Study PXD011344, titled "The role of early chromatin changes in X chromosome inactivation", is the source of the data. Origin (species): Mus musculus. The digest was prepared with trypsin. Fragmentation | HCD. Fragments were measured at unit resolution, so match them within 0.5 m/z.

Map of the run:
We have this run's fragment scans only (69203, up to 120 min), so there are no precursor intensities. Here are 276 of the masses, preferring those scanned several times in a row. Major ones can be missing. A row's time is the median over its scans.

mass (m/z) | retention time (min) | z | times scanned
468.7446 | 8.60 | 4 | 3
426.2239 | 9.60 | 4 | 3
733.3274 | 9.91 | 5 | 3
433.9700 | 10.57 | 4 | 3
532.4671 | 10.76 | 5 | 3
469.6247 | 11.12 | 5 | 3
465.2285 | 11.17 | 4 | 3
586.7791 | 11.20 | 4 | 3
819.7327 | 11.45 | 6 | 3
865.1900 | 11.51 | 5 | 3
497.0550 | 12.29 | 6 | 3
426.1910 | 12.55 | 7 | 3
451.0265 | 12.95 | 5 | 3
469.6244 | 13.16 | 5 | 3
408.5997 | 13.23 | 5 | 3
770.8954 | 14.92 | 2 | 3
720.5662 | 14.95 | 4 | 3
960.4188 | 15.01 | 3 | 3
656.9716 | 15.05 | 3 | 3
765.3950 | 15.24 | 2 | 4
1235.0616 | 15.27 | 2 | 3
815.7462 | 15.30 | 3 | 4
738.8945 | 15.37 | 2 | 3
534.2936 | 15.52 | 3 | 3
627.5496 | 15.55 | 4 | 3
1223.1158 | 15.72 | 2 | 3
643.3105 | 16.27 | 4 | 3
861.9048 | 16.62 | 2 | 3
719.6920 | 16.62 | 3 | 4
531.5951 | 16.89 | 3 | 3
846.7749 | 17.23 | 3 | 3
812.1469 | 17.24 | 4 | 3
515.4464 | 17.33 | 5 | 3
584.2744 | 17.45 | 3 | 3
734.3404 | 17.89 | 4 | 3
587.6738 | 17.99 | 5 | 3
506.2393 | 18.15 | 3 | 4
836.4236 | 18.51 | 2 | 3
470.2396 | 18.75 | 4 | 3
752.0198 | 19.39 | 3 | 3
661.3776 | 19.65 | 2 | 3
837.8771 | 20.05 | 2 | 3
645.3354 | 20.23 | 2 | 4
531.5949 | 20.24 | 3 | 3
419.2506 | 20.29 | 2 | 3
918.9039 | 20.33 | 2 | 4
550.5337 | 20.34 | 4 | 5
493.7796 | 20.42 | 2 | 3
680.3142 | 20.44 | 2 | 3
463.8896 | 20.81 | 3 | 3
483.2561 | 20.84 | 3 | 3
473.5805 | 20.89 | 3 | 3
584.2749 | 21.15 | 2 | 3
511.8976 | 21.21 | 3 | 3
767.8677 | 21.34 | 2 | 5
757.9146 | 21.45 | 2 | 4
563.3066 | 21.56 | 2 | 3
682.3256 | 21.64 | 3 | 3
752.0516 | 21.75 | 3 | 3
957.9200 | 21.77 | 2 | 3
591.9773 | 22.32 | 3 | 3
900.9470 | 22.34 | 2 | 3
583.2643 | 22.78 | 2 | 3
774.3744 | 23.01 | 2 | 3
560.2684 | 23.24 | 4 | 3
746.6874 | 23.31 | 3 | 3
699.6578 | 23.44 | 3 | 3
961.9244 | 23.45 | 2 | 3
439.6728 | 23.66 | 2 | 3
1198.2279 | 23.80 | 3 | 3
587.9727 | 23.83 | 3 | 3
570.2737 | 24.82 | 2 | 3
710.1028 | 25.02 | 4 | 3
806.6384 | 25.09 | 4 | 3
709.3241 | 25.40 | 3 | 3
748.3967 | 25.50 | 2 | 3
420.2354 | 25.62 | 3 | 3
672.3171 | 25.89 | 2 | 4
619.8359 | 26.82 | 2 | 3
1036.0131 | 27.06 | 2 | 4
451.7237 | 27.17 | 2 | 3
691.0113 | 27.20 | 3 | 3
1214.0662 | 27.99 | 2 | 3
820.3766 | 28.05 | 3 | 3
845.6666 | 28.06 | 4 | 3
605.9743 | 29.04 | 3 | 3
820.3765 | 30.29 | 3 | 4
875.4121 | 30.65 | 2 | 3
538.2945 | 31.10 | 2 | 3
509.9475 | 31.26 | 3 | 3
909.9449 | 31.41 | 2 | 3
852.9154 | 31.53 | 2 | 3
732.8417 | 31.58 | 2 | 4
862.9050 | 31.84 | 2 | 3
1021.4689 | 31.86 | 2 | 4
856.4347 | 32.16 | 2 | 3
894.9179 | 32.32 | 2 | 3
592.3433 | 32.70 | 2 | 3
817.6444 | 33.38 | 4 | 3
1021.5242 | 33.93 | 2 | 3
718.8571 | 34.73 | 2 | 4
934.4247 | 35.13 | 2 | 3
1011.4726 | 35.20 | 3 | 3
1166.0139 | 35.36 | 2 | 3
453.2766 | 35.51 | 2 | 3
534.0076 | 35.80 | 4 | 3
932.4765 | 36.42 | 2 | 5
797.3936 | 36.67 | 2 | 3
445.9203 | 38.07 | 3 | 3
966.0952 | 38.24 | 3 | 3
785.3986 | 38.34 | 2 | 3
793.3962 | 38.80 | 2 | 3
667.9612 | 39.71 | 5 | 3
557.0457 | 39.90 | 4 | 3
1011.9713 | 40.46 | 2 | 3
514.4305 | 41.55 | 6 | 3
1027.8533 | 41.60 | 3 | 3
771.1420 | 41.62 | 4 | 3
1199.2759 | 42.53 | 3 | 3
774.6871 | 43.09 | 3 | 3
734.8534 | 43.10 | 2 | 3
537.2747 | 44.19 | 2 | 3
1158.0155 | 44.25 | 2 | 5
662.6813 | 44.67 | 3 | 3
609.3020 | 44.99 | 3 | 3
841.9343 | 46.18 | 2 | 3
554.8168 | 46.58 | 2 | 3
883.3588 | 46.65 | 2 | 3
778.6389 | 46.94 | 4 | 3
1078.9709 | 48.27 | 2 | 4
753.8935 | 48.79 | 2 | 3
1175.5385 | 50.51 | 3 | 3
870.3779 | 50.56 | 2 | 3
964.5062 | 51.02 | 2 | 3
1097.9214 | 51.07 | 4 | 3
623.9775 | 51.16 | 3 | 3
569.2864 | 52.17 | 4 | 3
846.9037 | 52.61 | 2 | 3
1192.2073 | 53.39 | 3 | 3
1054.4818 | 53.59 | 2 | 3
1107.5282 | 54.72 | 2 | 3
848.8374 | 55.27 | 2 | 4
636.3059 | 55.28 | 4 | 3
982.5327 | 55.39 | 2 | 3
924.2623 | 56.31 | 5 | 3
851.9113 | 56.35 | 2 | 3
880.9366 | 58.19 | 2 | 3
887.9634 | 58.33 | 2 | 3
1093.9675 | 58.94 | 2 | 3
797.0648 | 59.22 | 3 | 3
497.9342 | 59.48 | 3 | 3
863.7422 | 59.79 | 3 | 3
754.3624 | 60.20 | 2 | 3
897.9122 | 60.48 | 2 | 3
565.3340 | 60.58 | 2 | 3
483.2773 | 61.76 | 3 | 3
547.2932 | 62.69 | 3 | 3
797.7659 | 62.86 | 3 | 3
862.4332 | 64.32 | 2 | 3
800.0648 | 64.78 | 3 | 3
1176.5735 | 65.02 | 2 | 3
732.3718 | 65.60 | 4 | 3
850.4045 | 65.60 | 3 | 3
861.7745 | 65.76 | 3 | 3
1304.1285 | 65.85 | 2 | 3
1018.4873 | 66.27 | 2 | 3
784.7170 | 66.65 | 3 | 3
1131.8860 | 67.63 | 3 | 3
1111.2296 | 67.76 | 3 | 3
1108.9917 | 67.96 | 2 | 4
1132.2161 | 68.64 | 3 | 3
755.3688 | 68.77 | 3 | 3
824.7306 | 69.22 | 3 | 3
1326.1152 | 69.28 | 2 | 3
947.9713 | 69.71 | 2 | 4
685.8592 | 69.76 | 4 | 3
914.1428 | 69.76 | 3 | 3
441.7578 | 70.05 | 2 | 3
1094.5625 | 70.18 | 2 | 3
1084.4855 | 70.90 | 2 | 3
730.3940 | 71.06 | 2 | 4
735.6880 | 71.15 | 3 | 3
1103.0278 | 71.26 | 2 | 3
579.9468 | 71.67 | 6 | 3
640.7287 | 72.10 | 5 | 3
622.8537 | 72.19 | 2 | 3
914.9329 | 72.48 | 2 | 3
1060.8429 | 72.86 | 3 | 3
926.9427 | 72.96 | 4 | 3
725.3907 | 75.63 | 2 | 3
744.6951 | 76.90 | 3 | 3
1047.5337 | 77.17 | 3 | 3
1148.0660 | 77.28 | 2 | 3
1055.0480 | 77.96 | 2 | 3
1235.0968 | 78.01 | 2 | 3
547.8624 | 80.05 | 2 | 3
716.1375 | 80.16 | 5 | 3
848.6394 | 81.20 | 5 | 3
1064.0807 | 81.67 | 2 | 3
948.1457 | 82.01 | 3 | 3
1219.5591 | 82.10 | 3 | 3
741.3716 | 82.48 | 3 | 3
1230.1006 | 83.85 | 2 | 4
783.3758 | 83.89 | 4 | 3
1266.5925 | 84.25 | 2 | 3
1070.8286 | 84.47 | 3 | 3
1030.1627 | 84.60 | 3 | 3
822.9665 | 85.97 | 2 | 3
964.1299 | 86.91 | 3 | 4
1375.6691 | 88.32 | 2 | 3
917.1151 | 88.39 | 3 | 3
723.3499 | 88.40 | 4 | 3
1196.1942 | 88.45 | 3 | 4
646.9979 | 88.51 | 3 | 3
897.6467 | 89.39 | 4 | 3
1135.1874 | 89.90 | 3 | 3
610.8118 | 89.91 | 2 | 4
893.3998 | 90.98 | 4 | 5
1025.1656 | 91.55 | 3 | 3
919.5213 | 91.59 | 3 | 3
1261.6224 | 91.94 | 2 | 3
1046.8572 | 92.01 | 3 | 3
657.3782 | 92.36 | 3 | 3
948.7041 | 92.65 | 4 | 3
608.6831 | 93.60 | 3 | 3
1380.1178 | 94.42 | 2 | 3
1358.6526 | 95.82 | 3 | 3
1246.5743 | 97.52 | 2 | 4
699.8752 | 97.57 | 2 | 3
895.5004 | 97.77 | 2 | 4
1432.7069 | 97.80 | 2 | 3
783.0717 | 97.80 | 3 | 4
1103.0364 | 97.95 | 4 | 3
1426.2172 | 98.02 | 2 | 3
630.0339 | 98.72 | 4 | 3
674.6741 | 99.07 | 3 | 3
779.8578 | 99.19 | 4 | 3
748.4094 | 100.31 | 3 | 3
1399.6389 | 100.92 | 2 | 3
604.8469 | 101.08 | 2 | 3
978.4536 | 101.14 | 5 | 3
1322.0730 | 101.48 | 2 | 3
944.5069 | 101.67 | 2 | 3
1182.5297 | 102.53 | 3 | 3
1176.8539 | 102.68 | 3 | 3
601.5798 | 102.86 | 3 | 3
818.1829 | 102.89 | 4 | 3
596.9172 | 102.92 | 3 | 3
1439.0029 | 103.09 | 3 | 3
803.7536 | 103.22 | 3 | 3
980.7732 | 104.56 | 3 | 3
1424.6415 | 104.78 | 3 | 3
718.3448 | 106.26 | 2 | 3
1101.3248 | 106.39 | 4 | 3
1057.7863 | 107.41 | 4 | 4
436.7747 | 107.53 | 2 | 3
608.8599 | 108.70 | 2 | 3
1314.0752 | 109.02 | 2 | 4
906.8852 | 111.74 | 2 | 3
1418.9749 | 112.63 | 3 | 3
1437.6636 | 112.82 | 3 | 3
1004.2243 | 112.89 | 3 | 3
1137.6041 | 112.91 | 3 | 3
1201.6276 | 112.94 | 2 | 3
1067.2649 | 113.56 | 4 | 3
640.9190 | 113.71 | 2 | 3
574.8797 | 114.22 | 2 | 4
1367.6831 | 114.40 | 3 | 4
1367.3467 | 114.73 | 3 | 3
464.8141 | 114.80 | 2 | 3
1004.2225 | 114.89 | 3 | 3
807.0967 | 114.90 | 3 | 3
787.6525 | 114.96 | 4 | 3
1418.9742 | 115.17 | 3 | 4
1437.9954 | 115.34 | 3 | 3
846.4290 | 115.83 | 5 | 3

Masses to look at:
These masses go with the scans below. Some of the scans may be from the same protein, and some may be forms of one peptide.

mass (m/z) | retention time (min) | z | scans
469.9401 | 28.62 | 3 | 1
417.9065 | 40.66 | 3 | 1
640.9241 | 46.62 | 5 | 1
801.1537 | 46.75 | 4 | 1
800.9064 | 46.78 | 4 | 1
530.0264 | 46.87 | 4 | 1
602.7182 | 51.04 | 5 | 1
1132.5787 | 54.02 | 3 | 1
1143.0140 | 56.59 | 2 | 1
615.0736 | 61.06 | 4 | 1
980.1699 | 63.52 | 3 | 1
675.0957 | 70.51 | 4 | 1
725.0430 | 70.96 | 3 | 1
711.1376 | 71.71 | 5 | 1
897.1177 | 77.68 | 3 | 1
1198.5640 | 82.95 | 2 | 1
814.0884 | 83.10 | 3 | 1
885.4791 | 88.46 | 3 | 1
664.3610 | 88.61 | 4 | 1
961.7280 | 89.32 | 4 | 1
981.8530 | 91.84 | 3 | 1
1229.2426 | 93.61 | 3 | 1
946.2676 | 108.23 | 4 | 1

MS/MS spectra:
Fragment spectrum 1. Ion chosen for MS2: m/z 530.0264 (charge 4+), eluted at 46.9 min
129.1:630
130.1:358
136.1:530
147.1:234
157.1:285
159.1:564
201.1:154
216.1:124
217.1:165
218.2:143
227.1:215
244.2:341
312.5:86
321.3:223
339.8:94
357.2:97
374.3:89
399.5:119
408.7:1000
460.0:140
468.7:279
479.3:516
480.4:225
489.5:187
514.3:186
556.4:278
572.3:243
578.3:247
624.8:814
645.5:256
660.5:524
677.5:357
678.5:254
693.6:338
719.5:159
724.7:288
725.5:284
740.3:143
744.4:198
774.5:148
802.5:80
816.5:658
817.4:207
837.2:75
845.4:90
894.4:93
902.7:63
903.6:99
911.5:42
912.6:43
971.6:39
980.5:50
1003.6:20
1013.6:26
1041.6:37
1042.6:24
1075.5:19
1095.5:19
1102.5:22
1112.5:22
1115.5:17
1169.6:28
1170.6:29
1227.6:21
Peak annotations:
mz,ion
147.1,y1+
218.2,y2+
479.3,y5+
578.3,y6+
624.8,y11++
660.5,y12++
724.7,y13++
845.4,y15++
556.4,b5+
677.5,b12++
514.3,b13+++
129.1,y1-H2O+
201.1,y2-NH3+
1102.5,y10-NH3+
980.5,b9-H2O+
157.1,a2+ or b3++
159.1,immonium W
480.4,y5+ isotope
Putative peptide: ALKDQLEAERQAWVASCAK (very high)
Source protein: Centrosomal protein of 131 kDa (Cep131, Q62036)

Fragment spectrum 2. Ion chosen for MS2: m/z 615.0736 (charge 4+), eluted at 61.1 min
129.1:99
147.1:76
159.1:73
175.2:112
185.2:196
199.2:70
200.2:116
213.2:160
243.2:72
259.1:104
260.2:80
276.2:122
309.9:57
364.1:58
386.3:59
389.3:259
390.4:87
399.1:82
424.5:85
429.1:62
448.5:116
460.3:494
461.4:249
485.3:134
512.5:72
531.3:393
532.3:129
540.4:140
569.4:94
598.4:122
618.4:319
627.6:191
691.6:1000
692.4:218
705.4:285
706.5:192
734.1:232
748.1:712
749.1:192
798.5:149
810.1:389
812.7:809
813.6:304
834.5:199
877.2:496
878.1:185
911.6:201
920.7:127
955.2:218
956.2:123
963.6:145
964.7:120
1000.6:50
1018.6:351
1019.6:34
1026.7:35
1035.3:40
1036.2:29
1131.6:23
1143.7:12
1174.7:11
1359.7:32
Peak annotations:
mz,ion
175.2,y1+
276.2,y2+
389.3,y3+
460.3,y4+
531.3,y5+
618.4,y6+
309.9,y6++
705.4,y7+
834.5,y8+
963.6,y9+
485.3,b4+
243.2,b4++
598.4,b5+
627.6,b10++
691.6,b11++
748.1,b12++
812.7,b13++
877.2,b14++
920.7,b15++
1035.3,b18++
259.1,y2-NH3+
911.6,b15-H2O++
955.2,b16-H2O++
390.4,y3+ isotope
532.3,y5+ isotope
Putative peptide: QRAELEELRQQLEESSAALTR (very high)
Source protein: Centrosomal protein of 131 kDa (Cep131, Q62036)

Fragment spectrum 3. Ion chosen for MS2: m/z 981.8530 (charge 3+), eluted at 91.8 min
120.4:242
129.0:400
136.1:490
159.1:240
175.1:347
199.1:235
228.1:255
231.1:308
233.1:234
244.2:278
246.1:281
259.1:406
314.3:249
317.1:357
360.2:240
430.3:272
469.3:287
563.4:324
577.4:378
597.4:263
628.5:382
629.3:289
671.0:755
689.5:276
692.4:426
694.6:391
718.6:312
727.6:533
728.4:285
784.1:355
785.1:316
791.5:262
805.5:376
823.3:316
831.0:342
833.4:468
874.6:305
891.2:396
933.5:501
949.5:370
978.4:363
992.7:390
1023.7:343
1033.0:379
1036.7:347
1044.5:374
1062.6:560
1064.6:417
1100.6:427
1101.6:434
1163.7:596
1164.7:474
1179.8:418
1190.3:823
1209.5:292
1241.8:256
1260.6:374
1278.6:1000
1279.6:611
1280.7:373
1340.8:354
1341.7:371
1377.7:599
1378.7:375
Peak annotations:
mz,ion
175.1,y1+
246.1,y2+
317.1,y3+
159.1,y3++
430.3,y4+
577.4,y5+
692.4,y6+
805.5,y7+
933.5,y8+
1062.6,y9+
1163.7,y10+
1278.6,y11+
1377.7,y12+
689.5,y12++
469.3,b4+
694.6,b6+
1340.8,b12+
671.0,b12++
727.6,b13++
784.1,b14++
833.4,b15++
891.2,b16++
228.1,y2-H2O+
597.4,b11-H2O++
120.4,immonium F
1164.7,y10+ isotope
1279.6,y11+ isotope
1341.7,b12+ isotope
1378.7,y12+ isotope
Putative peptide: IARQPQSTVTEEILVDTEQIDFLAAR (very high)
Source protein: Mitotic interactor and substrate of PLK1 (Misp, Q9D279)

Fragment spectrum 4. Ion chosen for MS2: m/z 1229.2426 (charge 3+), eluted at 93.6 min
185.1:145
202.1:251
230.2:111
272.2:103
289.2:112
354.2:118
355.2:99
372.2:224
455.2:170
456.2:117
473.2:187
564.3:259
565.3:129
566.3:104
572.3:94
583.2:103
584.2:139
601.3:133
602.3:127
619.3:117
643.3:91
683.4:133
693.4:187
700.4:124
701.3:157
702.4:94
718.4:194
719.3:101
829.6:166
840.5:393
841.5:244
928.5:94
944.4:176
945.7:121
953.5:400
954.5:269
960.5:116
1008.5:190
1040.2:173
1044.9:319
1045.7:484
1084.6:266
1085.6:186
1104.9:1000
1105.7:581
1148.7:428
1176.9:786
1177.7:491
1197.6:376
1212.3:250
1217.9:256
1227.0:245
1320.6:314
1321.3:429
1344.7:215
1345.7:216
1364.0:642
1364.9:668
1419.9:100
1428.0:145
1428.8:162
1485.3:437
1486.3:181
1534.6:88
Peak annotations:
mz,ion
564.3,y6+
693.4,y7+
840.5,y8+
953.5,y9+
1084.6,y10+
1197.6,y11+
1344.7,y12+
829.6,y15++
1104.9,y20++
1176.9,y22++
1227.0,y23++
1364.0,y25++
1428.0,y26++
1534.6,y28++
202.1,b2+
289.2,b3+
619.3,b6+
718.4,b7+
960.5,b9+
185.1,b2-NH3+
272.2,b3-NH3+
372.2,b4-H2O+
473.2,b5-H2O+
601.3,b6-H2O+
700.4,b7-H2O+
701.3,b7-NH3+
565.3,y6+ isotope
702.4,b7-NH3+ isotope
719.3,b7+ isotope
841.5,y8+ isotope
954.5,y9+ isotope
1085.6,y10+ isotope
1345.7,y12+ isotope
Putative peptide: SNSTTQVNQSWTGSPRPAEPTDFLMLFEGSTSGR (very high)
Source protein: Centrosomal protein of 131 kDa (Cep131, Q62036)

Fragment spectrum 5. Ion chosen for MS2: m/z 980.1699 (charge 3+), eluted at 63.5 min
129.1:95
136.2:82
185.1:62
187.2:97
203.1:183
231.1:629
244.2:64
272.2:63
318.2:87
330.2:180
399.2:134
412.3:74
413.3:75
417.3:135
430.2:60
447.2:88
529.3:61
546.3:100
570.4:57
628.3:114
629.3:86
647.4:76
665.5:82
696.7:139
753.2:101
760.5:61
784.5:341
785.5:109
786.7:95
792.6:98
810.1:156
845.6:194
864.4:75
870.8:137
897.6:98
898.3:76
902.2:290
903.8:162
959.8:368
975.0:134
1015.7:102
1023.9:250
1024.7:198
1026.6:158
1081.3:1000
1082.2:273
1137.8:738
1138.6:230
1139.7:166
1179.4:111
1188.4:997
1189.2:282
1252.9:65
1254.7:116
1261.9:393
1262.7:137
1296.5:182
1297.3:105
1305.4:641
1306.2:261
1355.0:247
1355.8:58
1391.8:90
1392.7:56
Peak annotations:
mz,ion
272.2,y2+
430.2,y4+
529.3,y5+
784.5,y8+
1026.6,y11+
1139.7,y12+
570.4,y12++
1254.7,y13+
1391.8,y14+
696.7,y14++
753.2,y15++
810.1,y16++
845.6,y17++
902.2,y18++
959.8,y19++
1023.9,y20++
1081.3,y21++
1137.8,y22++
1188.4,y23++
792.6,y23+++
1261.9,y24++
1305.4,y25++
870.8,y25+++
1355.0,y26++
903.8,y26+++
231.1,b2+
330.2,b3+
417.3,b4+
665.5,b6+
412.3,y4-H2O+
413.3,y4-NH3+
1252.9,y24-H2O++
399.2,b4-H2O+
546.3,b5-H2O+
647.4,b6-H2O+
760.5,b7-H2O+
203.1,a2+
785.5,y8+ isotope
1392.7,y14+ isotope
Putative peptide: TEVSFTLNEDLANIHDIGGKPASVSAPR (very high)
Source protein: General transcription factor IIF subunit 2 (Gtf2f2, Q8R0A0)

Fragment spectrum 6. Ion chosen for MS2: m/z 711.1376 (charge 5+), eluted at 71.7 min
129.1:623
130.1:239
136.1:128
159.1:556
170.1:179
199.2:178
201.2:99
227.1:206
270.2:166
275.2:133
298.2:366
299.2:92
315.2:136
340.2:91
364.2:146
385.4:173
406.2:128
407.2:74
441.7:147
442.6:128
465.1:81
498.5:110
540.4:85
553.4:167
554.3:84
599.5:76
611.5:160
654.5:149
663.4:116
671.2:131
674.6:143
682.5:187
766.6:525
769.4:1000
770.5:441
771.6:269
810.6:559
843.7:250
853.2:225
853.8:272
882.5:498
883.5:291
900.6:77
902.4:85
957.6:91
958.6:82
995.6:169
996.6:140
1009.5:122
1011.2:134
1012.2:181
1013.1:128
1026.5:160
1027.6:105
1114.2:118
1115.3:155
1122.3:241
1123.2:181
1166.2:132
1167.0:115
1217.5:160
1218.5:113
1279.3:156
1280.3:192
Peak annotations:
mz,ion
275.2,y2+
406.2,y3+
553.4,y4+
682.5,y5+
769.4,y6+
385.4,y6++
882.5,y7+
441.7,y7++
995.6,y8+
498.5,y8++
611.5,y10++
1011.2,y17++
674.6,y17+++
315.2,b2+
766.6,b12++
1166.2,b19++
1279.3,b21++
129.1,y1-H2O+
298.2,b2-NH3+
159.1,immonium W
770.5,y6+ isotope
883.5,y7+ isotope
Putative peptide: WKGFSEEHNTWEPEKNLDCPELISEFMKK (very high)
Source protein: Chromobox protein homolog 5 (Cbx5, Q61686)

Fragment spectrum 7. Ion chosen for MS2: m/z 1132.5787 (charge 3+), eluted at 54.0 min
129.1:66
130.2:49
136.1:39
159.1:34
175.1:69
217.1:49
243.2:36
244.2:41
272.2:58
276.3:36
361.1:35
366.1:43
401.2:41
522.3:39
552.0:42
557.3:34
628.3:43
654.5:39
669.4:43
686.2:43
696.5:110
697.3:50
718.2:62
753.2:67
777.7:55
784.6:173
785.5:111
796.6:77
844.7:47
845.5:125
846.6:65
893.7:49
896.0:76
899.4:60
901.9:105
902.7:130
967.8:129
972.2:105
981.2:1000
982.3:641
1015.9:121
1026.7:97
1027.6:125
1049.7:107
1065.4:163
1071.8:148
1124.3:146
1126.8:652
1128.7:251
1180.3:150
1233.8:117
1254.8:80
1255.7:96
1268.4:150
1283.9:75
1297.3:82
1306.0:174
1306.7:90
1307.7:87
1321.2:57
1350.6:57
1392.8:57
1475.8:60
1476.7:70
Peak annotations:
mz,ion
175.1,y1+
784.6,y8+
1026.7,y11+
1254.8,y13+
696.5,y14++
845.5,y17++
901.9,y18++
243.2,b2+
557.3,b5+
686.2,b6+
1233.8,b11+
1476.7,b13+
796.6,b14++
1306.0,b24++
Putative peptide: NQGRTEVSFTLNEDLANIHDIGGKPASVSAPR selected as M+2 (high)
Source protein: General transcription factor IIF subunit 2 (Gtf2f2, Q8R0A0)

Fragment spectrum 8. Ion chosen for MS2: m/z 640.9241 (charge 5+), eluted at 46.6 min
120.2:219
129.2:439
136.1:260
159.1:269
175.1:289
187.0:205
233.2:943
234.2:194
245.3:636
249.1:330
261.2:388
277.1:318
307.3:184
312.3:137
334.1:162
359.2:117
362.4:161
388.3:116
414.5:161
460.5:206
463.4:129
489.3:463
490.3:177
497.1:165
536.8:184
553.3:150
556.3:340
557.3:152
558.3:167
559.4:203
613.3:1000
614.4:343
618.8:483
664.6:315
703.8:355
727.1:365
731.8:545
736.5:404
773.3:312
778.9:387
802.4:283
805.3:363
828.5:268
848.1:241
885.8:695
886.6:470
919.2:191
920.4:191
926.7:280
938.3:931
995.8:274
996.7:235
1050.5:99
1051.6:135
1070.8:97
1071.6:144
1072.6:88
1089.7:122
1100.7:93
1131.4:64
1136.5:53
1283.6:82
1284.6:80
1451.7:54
Peak annotations:
mz,ion
175.1,y1+
312.3,y2+
556.3,y4+
613.3,y5+
307.3,y5++
828.5,y7+
1071.6,y9+
1283.6,y11+
1451.7,y13+
995.8,y18++
805.3,y22+++
848.1,y23+++
885.8,y24+++
919.2,y25+++
261.2,b2+
802.4,b15-H2O++
233.2,a2+
120.2,immonium F
159.1,immonium W
557.3,y4+ isotope
614.4,y5+ isotope
1072.6,y9+ isotope
1284.6,y11+ isotope
Putative peptide: IFEGVLESHAKPESPKPAPDWGSQGPFHR (very high)
Source protein: HCLS1-associated protein X-1 (Hax1, O35387)

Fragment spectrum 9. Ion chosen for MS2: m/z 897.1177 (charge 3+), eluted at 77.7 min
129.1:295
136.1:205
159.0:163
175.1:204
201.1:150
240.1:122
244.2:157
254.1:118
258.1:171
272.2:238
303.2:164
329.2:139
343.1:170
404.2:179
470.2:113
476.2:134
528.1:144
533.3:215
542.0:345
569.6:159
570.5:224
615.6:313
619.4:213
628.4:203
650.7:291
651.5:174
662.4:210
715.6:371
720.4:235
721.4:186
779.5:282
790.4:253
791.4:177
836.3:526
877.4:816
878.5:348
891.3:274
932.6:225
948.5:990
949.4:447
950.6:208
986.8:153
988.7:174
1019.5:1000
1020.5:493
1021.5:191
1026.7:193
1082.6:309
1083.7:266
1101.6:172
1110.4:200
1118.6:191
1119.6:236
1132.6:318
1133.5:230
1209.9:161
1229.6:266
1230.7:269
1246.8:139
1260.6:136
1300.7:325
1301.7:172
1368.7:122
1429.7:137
Peak annotations:
mz,ion
175.1,y1+
303.2,y2+
404.2,y3+
533.3,y4+
662.4,y5+
790.4,y6+
877.4,y7+
948.5,y8+
1019.5,y9+
1132.6,y10+
1260.6,y11+
1110.4,y19++
1209.9,y21++
159.0,b2+
272.2,b3+
343.1,b4+
570.5,b6+
1082.6,b10+
542.0,b10++
1229.6,b11+
615.6,b11++
1300.7,b12+
1429.7,b13+
715.6,b13++
779.5,b14++
836.3,b15++
254.1,b3-H2O+
244.2,a3+
891.3,precursor-H2O+++
878.5,y7+ isotope
949.4,y8+ isotope
1020.5,y9+ isotope
1083.7,b10+ isotope
1133.5,y10+ isotope
1301.7,b12+ isotope
Putative peptide: ASLAQVVRQEFAEQLAASQEETQR (high)
Source protein: Centrosomal protein of 131 kDa (Cep131, Q62036)

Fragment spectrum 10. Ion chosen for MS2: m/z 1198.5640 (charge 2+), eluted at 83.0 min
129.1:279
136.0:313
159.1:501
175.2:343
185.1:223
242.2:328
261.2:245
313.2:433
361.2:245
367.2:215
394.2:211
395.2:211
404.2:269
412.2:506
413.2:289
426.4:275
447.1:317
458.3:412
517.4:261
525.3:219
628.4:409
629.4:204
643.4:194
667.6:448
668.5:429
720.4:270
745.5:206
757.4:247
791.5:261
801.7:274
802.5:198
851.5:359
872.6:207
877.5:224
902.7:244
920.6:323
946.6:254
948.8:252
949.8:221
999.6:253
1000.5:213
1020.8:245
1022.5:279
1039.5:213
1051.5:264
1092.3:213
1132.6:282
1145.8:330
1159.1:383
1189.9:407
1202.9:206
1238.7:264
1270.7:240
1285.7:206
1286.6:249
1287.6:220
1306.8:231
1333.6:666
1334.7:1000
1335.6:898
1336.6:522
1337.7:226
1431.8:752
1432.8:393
Peak annotations:
mz,ion
175.2,y1+
404.2,y4+
517.4,y5+
745.5,y7+
946.6,y9+
1132.6,y11+
1334.7,y13+
1431.8,y14+
261.2,b2+
447.1,b3+
851.5,b7+
720.4,b6-H2O+
1333.6,b12-H2O+
1189.9,precursor-H2O++
136.0,immonium Y
159.1,immonium W
1335.6,y13+ isotope
1432.8,y14+ isotope
Putative peptide: EMWYAGINPSDSVNSEVLGATR (very high)
Source protein: Mitotic interactor and substrate of PLK1 (Misp, Q9D279)

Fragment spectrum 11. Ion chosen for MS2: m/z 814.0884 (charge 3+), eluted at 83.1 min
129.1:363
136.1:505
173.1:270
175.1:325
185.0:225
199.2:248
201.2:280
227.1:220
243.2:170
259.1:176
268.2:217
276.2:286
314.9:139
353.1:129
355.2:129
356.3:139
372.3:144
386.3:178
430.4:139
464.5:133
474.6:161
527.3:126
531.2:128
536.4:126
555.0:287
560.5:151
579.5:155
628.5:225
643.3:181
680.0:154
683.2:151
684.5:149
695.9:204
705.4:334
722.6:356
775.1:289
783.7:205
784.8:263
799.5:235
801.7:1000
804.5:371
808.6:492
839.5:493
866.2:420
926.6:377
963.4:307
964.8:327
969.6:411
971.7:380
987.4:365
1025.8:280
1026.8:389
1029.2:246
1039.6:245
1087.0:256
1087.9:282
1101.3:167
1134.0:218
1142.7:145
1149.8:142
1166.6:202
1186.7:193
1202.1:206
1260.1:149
Compared with scan 2, this peptide measures about 17.02 Da lighter. The peaks in common include scan 2's y1+, y2+, y7+ and y9+. Shifted by that mass, divided by the ion's charge: that scan's b11++ to 683.2, b18++ to 1026.8.
Peak annotations:
mz,ion
175.1,y1+
276.2,y2+
705.4,y7+
963.4,y9+
801.7,y14++
866.2,y15++
987.4,y17++
1087.0,y19++
268.2,b2+
839.5,b7+
555.0,b9++
683.2,b11++
579.5,b14+++
1026.8,b18++
722.6,b19+++
1134.0,b20++
Putative peptide: (pyro)-QRAELEELRQQLEESSAALTR (very high)
Source protein: Centrosomal protein of 131 kDa (Cep131, Q62036)

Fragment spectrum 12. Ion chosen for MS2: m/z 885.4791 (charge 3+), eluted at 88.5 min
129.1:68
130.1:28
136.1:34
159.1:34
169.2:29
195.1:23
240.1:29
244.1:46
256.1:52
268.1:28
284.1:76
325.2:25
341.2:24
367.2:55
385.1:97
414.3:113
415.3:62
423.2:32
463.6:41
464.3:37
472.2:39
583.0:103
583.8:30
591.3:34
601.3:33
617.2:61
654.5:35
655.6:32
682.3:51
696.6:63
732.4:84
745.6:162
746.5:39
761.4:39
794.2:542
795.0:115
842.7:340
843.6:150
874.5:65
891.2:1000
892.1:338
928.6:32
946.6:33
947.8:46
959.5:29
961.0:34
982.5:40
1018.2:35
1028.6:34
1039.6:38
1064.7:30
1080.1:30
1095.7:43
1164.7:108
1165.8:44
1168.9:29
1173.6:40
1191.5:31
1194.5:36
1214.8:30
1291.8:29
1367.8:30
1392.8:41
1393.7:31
Peak annotations:
mz,ion
414.3,y4+
696.6,y7+
1164.7,y13+
583.0,y13++
1392.8,y15+
745.6,y16++
794.2,y17++
842.7,y18++
891.2,y19++
947.8,y20++
1064.7,y22++
240.1,b3+
761.4,b7+
874.5,b8+
1028.6,b21++
129.1,y1-H2O+
159.1,immonium W
1393.7,y15+ isotope
Putative peptide: AAPWTSFLPPPPPMPGSGLGPGKPGLK (very high)
Source protein: Survival motor neuron protein (Smn1, P97801)

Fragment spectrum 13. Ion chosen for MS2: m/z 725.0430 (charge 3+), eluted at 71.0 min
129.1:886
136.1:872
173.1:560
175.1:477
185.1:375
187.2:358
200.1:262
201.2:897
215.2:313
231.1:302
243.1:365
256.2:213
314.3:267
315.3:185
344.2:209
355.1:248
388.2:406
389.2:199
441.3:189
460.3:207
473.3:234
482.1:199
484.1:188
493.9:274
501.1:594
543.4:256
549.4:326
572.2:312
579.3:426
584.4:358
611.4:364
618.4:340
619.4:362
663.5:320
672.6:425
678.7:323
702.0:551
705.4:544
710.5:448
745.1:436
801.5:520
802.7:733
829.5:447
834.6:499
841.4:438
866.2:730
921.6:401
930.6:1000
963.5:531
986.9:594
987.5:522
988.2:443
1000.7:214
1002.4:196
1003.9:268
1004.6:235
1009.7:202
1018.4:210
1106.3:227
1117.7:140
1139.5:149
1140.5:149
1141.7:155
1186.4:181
Against scan 2, this peptide measures about 284.16 Da lighter. Shared peaks include scan 2's y1+, y4+, y6+, y7+, y8+ and y9+. Shifted by that mass, divided by the ion's charge: scan 2's b4+ to 201.2 (b2+ here), b5+ to 314.3 (b3+ here), b11++ to 549.4 (b9++ here).
Peak annotations:
mz,ion
175.1,y1+
460.3,y4+
618.4,y6+
705.4,y7+
834.6,y8+
963.5,y9+
482.1,y9++
745.1,y13++
801.5,y14++
866.2,y15++
930.6,y16++
201.2,b2+
314.3,b3+
572.2,b5+
841.4,b7+
549.4,b9++
473.3,y9-H2O++
173.1,a2+
Putative peptide: AELEELRQQLEESSAALTR (very high)
Source protein: Centrosomal protein of 131 kDa (Cep131, Q62036)

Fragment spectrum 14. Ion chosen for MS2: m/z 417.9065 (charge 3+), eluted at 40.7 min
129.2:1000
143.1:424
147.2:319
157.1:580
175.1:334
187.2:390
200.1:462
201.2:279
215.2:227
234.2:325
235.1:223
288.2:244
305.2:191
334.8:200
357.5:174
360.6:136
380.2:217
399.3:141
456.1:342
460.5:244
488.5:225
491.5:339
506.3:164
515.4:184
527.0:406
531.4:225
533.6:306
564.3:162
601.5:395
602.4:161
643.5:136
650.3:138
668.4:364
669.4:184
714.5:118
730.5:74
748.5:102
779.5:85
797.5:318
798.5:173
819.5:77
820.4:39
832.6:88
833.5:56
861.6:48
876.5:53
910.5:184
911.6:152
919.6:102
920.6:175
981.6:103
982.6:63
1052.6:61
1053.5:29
Peak annotations:
mz,ion
147.2,y1+
234.2,y2+
305.2,y3+
531.4,y5+
668.4,y6+
334.8,y6++
797.5,y7+
399.3,y7++
910.5,y8+
456.1,y8++
981.6,y9+
491.5,y9++
1052.6,y10+
527.0,y10++
200.1,b3+
288.2,y3-NH3+
779.5,y7-H2O+
129.2,b2+ or y1-H2O+
669.4,y6+ isotope
798.5,y7+ isotope
982.6,y9+ isotope
1053.5,y10+ isotope
Putative peptide: AGAAALEHLLASK (very high)
Source protein: Centrosomal protein of 131 kDa (Cep131, Q62036)

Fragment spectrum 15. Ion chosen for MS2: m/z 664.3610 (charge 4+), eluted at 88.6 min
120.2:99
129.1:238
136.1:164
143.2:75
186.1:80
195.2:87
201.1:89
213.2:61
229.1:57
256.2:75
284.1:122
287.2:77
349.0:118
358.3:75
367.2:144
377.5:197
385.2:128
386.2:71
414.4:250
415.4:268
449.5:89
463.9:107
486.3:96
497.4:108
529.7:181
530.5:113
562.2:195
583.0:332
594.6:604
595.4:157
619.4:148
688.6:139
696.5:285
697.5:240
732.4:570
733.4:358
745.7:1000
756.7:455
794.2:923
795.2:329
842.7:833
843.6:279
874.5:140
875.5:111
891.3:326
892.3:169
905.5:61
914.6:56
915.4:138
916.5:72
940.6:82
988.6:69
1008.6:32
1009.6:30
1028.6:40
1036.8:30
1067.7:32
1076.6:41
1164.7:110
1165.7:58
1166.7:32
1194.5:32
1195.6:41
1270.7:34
The same neutral mass as scan 12, at another charge and at about the same time. Shared peaks include that scan's y4+, y7+, y13+, y13++, y16++, y17++, y18++ and y19++.
Peak annotations:
mz,ion
414.4,y4+
696.5,y7+
349.0,y7++
377.5,y8++
1067.7,y12+
1164.7,y13+
583.0,y13++
745.7,y16++
794.2,y17++
529.7,y17+++
842.7,y18++
562.2,y18+++
891.3,y19++
594.6,y19+++
143.2,b2+
874.5,b8+
486.3,b9++
1028.6,b21++
129.1,y1-H2O+
905.5,y10-H2O+
120.2,immonium F
Putative peptide: AAPWTSFLPPPPPMPGSGLGPGKPGLK (high)
Source protein: Survival motor neuron protein (Smn1, P97801)

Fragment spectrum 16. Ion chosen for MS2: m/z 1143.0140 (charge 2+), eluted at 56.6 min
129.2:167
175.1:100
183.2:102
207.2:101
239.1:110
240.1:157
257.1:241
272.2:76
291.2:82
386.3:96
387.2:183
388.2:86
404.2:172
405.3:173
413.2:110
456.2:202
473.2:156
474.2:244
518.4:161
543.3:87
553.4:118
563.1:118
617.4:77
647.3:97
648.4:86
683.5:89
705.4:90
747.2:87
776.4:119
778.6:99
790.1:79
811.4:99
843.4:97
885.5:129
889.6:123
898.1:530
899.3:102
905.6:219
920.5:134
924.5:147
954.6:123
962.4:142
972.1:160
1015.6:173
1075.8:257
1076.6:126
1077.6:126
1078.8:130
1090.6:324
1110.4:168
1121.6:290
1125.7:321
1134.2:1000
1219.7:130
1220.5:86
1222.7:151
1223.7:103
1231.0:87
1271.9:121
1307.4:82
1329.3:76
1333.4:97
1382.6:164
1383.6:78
Peak annotations:
mz,ion
291.2,y3+
405.3,y4+
518.4,y5+
647.3,y6+
776.4,y7+
905.6,y8+
1090.6,y10+
1219.7,y11+
1382.6,y12+
898.1,y16++
257.1,b2+
404.2,b3+
129.2,y1-H2O+
239.1,b2-H2O+
240.1,b2-NH3+
386.3,b3-H2O+
387.2,b3-NH3+
473.2,b4-H2O+
474.2,b4-NH3+
683.5,b6-H2O+
885.5,b8-H2O+
1134.2,precursor-H2O++
1220.5,y11+ isotope
1383.6,y12+ isotope
Putative peptide: QQFSPLSDYEGQEEELNGSK (very high)
Source protein: Protein TASOR (Tasor, Q69ZR9)

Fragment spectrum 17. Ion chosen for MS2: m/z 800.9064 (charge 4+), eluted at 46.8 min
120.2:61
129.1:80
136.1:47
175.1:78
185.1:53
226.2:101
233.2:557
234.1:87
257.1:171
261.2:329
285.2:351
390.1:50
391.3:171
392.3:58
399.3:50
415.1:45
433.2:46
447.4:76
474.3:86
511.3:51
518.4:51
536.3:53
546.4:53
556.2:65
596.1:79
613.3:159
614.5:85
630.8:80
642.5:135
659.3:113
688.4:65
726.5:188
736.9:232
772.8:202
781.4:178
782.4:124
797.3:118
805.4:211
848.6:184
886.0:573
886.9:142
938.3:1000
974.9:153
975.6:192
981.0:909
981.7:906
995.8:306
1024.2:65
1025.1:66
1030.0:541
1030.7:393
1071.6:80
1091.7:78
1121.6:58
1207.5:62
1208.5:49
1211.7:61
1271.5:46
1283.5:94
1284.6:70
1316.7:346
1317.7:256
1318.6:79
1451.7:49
The same neutral mass as scan 8, in a different charge state and at about the same time. The peaks in common include that scan's y4+, y5+, y9+, y11+, y13+, y18++, y22+++ and y24+++.
Peak annotations:
mz,ion
175.1,y1+
556.2,y4+
613.3,y5+
1071.6,y9+
536.3,y9++
1283.5,y11+
642.5,y11++
1451.7,y13+
726.5,y13++
995.8,y18++
805.4,y22+++
1271.5,y23++
886.0,y24+++
981.0,y27+++
1030.0,y28+++
261.2,b2+
390.1,b3+
447.4,b4+
546.4,b5+
659.3,b6+
1211.7,b11+
772.8,b21+++
781.4,y14-H2O++
974.9,y27-H2O+++
233.2,a2+
518.4,a5+
120.2,immonium F
614.5,y5+ isotope
1284.6,y11+ isotope
Putative peptide: IFEGVLESHAKPESPKPAPDWGSQGPFHR (very high)
Source protein: HCLS1-associated protein X-1 (Hax1, O35387)

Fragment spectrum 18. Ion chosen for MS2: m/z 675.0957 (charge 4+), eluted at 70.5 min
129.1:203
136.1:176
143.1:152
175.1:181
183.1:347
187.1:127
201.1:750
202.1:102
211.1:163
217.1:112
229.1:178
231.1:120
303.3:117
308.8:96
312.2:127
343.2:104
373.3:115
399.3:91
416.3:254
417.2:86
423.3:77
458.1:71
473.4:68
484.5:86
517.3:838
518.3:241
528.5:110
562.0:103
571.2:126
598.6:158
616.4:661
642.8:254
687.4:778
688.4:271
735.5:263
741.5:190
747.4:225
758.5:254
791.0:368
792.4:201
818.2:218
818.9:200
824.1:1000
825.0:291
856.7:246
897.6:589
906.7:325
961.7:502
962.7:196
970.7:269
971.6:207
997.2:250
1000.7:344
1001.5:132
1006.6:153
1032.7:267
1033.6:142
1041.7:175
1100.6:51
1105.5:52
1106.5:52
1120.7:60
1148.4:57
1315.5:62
Peak annotations:
mz,ion
175.1,y1+
303.3,y2+
416.3,y3+
517.3,y4+
616.4,y5+
308.8,y5++
687.4,y6+
758.5,y7+
1000.7,y9+
747.4,y19+++
824.1,y21+++
229.1,b2+
906.7,b15++
970.7,b16++
1041.7,b18++
399.3,y3-NH3+
741.5,y7-NH3+
211.1,b2-H2O+
312.2,b3-H2O+
1315.5,b11-H2O+
791.0,b13-H2O++
897.6,b15-H2O++
961.7,b16-H2O++
997.2,b17-H2O++
1032.7,b18-H2O++
201.1,a2+
417.2,y3+ isotope
518.3,y4+ isotope
688.4,y6+ isotope
1001.5,y9+ isotope
Putative peptide: EVTEEEAERFIHQVNQAAVTIQR (very high)
Source protein: Centrosomal protein of 131 kDa (Cep131, Q62036)

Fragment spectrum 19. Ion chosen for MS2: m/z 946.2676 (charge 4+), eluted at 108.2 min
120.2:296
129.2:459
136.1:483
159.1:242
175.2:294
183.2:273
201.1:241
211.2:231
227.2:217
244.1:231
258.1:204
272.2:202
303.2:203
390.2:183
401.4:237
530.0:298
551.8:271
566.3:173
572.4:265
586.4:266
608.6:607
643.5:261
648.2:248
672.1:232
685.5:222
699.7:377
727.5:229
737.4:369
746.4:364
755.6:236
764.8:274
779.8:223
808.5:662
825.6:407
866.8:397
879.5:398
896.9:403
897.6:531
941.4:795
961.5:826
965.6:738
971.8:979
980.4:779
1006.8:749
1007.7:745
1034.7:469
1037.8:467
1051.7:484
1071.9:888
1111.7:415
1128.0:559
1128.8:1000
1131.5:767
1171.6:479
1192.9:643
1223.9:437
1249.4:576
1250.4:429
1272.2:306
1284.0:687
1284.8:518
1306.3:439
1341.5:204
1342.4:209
Peak annotations:
mz,ion
175.2,y1+
401.4,y3+
201.1,y3++
965.6,y8+
551.8,y9++
608.6,y10++
971.8,y17++
648.2,y17+++
672.1,y18+++
1071.9,y19++
1192.9,y21++
1249.4,y22++
244.1,b2+
746.4,b6+
961.5,b8+
530.0,b9++
1171.6,b10+
586.4,b10++
699.7,b12++
764.8,b20+++
1284.0,b23++
227.2,b2-NH3+
1128.0,y20++ or b30+++
120.2,immonium F
136.1,immonium Y
Putative peptide: SREIFLSQPILLELEAPLKICGDIHGQYTDLLR selected as M+1 (very high)
Source protein: Serine/threonine-protein phosphatase PP1-beta catalytic subunit (Ppp1cb, P62141)

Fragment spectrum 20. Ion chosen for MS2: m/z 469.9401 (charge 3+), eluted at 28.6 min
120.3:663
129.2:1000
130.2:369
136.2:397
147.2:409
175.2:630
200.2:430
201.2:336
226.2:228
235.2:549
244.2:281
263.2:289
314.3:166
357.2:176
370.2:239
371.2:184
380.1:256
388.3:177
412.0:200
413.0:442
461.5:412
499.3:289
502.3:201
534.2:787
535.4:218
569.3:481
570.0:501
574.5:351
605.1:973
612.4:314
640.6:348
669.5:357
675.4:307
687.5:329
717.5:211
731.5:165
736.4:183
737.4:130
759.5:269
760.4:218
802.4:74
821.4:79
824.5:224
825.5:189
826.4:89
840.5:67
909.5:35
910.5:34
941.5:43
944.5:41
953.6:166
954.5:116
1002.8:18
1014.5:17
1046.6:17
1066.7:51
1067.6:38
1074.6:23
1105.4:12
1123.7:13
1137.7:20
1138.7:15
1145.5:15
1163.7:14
Relative to scan 14, the neutral mass is about 156.10 Da heavier. The peaks in common include that scan's b3+. Shifted by that mass, divided by the ion's charge: that scan's y3+ to 461.5 (y4+ here), y5+ to 687.5 (y6+ here), y6+ to 824.5 (y7+ here), y6++ to 413.0 (y7++ here), y7+ to 953.6 (y8+ here).
Peak annotations:
mz,ion
175.2,y1+
461.5,y4+
574.5,y5+
687.5,y6+
824.5,y7+
413.0,y7++
953.6,y8+
1066.7,y9+
534.2,y9++
1137.7,y10+
569.3,y10++
380.1,y10+++
605.1,y11++
640.6,y12++
129.2,b2+
200.2,b3+
412.0,b13+++
314.3,a5+
954.5,y8+ isotope
1067.6,y9+ isotope
1138.7,y10+ isotope
Putative peptide: AGAAALEHLLASKR (very high)
Source protein: Centrosomal protein of 131 kDa (Cep131, Q62036)

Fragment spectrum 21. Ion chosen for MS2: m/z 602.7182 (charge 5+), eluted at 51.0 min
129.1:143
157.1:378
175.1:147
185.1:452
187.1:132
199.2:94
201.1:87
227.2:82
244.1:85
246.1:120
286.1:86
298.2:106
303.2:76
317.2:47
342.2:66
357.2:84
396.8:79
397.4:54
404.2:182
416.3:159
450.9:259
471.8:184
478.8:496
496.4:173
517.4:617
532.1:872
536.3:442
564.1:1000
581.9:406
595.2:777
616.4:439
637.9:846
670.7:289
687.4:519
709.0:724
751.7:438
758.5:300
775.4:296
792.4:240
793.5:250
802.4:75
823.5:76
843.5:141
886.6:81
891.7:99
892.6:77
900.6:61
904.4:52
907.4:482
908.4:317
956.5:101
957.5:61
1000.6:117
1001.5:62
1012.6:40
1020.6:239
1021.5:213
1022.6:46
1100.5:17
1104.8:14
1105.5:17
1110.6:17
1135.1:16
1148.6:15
Compared with scan 18, this peptide measures about 312.20 Da heavier. Recurring here: scan 18's y1+, y2+, y3+, y4+, y5+, y6+, y7+ and y9+.
Peak annotations:
mz,ion
175.1,y1+
303.2,y2+
416.3,y3+
517.4,y4+
616.4,y5+
687.4,y6+
758.5,y7+
886.6,y8+
1000.6,y9+
900.6,b7+
450.9,b7++
1100.5,b9+
823.5,b13++
595.2,b14+++
709.0,b17+++
751.7,b18+++
775.4,b19+++
286.1,y2-NH3+
1012.6,b8-NH3+
129.1,a1+
157.1,y1-H2O+ or b2++
Putative peptide: RREVTEEEAERFIHQVNQAAVTIQR (very high)
Source protein: Centrosomal protein of 131 kDa (Cep131, Q62036)

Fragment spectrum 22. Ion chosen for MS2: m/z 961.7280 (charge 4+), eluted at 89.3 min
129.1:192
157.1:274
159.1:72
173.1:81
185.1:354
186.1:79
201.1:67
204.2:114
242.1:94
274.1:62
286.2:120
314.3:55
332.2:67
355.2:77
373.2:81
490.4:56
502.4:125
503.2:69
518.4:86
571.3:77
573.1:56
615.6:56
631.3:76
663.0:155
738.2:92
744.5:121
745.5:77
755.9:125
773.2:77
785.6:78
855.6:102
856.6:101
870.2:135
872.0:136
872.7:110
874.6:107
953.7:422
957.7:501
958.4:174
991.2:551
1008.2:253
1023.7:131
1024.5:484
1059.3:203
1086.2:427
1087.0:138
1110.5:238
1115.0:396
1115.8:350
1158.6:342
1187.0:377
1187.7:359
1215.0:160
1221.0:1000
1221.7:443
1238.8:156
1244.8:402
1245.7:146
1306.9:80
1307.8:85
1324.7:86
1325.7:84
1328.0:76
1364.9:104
Peak annotations:
mz,ion
204.2,y2+
332.2,y3+
631.3,y6+
744.5,y7+
872.7,y8+
518.4,y9++
1324.7,y12+
663.0,y12++
755.9,y14++
870.2,y16++
1008.2,y18++
872.0,y23+++
1364.9,y24++
991.2,y26+++
1086.2,y28+++
1221.0,y32+++
1244.8,y33+++
185.1,b2+
286.2,b3+
373.2,b4+
874.6,b8+
129.1,y1-H2O+
314.3,y3-H2O+
355.2,b4-H2O+
571.3,b6-H2O+
157.1,a2+
502.4,y5+ or b5+
1115.0,y29+++ or b29+++
1187.0,y21++ or y31+++
159.1,immonium W
1325.7,y12+ isotope
Putative peptide: IATSESWVLEDLKQQTFEEVADSSDYKLEGLQGK (very high)
Source protein: ALMS1, centrosome and basal body associated (Alms1, A0A1D5RMI8)

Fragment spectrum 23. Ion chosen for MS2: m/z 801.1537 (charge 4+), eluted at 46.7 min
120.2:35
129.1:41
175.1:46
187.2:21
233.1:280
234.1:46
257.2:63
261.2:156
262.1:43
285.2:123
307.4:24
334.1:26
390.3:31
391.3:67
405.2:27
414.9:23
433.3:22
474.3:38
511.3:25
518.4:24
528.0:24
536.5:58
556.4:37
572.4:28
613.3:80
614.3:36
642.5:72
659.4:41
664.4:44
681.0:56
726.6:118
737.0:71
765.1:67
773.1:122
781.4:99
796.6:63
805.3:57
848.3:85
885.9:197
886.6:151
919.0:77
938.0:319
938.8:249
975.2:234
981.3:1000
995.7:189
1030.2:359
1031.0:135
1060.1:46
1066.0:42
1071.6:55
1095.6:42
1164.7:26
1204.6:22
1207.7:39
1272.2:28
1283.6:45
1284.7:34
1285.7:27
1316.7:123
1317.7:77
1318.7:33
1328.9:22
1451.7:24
Peak annotations:
mz,ion
175.1,y1+
556.4,y4+
613.3,y5+
307.4,y5++
414.9,y7++
1071.6,y9+
536.5,y9++
1283.6,y11+
1451.7,y13+
726.6,y13++
995.7,y18++
848.3,y23+++
885.9,y24+++
938.0,y26+++
981.3,y27+++
1030.2,y28+++
261.2,b2+
390.3,b3+
659.4,b6+
773.1,b21+++
781.4,y14-H2O++
233.1,a2+
975.2,y27-H2O+++ or y27-NH3+++
796.6,precursor-H2O++++
120.2,immonium F
614.3,y5+ isotope
1284.7,y11+ isotope
Putative peptide: IFEGVLESHAKPESPKPAPDWGSQGPFHR selected as M+1 (moderate)
Source protein: HCLS1-associated protein X-1 (Hax1, O35387), if the peptide is right

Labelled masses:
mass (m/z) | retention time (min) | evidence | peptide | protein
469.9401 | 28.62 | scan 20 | AGAAALEHLLASKR | Cep131
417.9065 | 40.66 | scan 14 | AGAAALEHLLASK | Cep131
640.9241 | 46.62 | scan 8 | IFEGVLESHAKPESPKPAPDWGSQGPFHR | Hax1
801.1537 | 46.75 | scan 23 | IFEGVLESHAKPESPKPAPDWGSQGPFHR selected as M+1 (uncertain) | Hax1, if the peptide is right
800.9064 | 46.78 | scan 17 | IFEGVLESHAKPESPKPAPDWGSQGPFHR | Hax1
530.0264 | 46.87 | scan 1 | ALKDQLEAERQAWVASCAK | Cep131
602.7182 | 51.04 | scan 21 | RREVTEEEAERFIHQVNQAAVTIQR | Cep131
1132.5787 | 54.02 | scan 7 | NQGRTEVSFTLNEDLANIHDIGGKPASVSAPR selected as M+2 | Gtf2f2
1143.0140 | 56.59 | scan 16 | QQFSPLSDYEGQEEELNGSK | Tasor
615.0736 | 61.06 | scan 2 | QRAELEELRQQLEESSAALTR | Cep131
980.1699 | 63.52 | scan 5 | TEVSFTLNEDLANIHDIGGKPASVSAPR | Gtf2f2
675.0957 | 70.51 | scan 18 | EVTEEEAERFIHQVNQAAVTIQR | Cep131
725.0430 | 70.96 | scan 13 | AELEELRQQLEESSAALTR | Cep131
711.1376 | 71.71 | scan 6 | WKGFSEEHNTWEPEKNLDCPELISEFMKK | Cbx5
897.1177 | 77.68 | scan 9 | ASLAQVVRQEFAEQLAASQEETQR | Cep131
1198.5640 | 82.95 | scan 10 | EMWYAGINPSDSVNSEVLGATR | Misp
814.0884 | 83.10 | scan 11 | (pyro)-QRAELEELRQQLEESSAALTR | Cep131
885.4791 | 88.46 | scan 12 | AAPWTSFLPPPPPMPGSGLGPGKPGLK | Smn1
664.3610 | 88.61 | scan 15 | AAPWTSFLPPPPPMPGSGLGPGKPGLK | Smn1
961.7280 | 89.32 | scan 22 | IATSESWVLEDLKQQTFEEVADSSDYKLEGLQGK | Alms1
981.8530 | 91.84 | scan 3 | IARQPQSTVTEEILVDTEQIDFLAAR | Misp
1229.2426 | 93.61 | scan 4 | SNSTTQVNQSWTGSPRPAEPTDFLMLFEGSTSGR | Cep131
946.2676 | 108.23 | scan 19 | SREIFLSQPILLELEAPLKICGDIHGQYTDLLR selected as M+1 | Ppp1cb

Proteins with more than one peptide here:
- Scans 1, 2, 4, 9, 11, 13, 14, 18, 20 and 21: 9 peptides of Centrosomal protein of 131 kDa (Cep131, Q62036). These scans cover residues 76-109, 247-271, 282-295, 791-811, 834-852 and 971-994 of its 1060 residues.
- Scans 3 and 10: 2 peptides of Mitotic interactor and substrate of PLK1 (Misp, Q9D279). These scans cover residues 142-167 and 604-625 of its 648 residues.
- Scans 5 and 7: 2 peptides of General transcription factor IIF subunit 2 (Gtf2f2, Q8R0A0). These scans cover residues 48-79 of its 249 residues.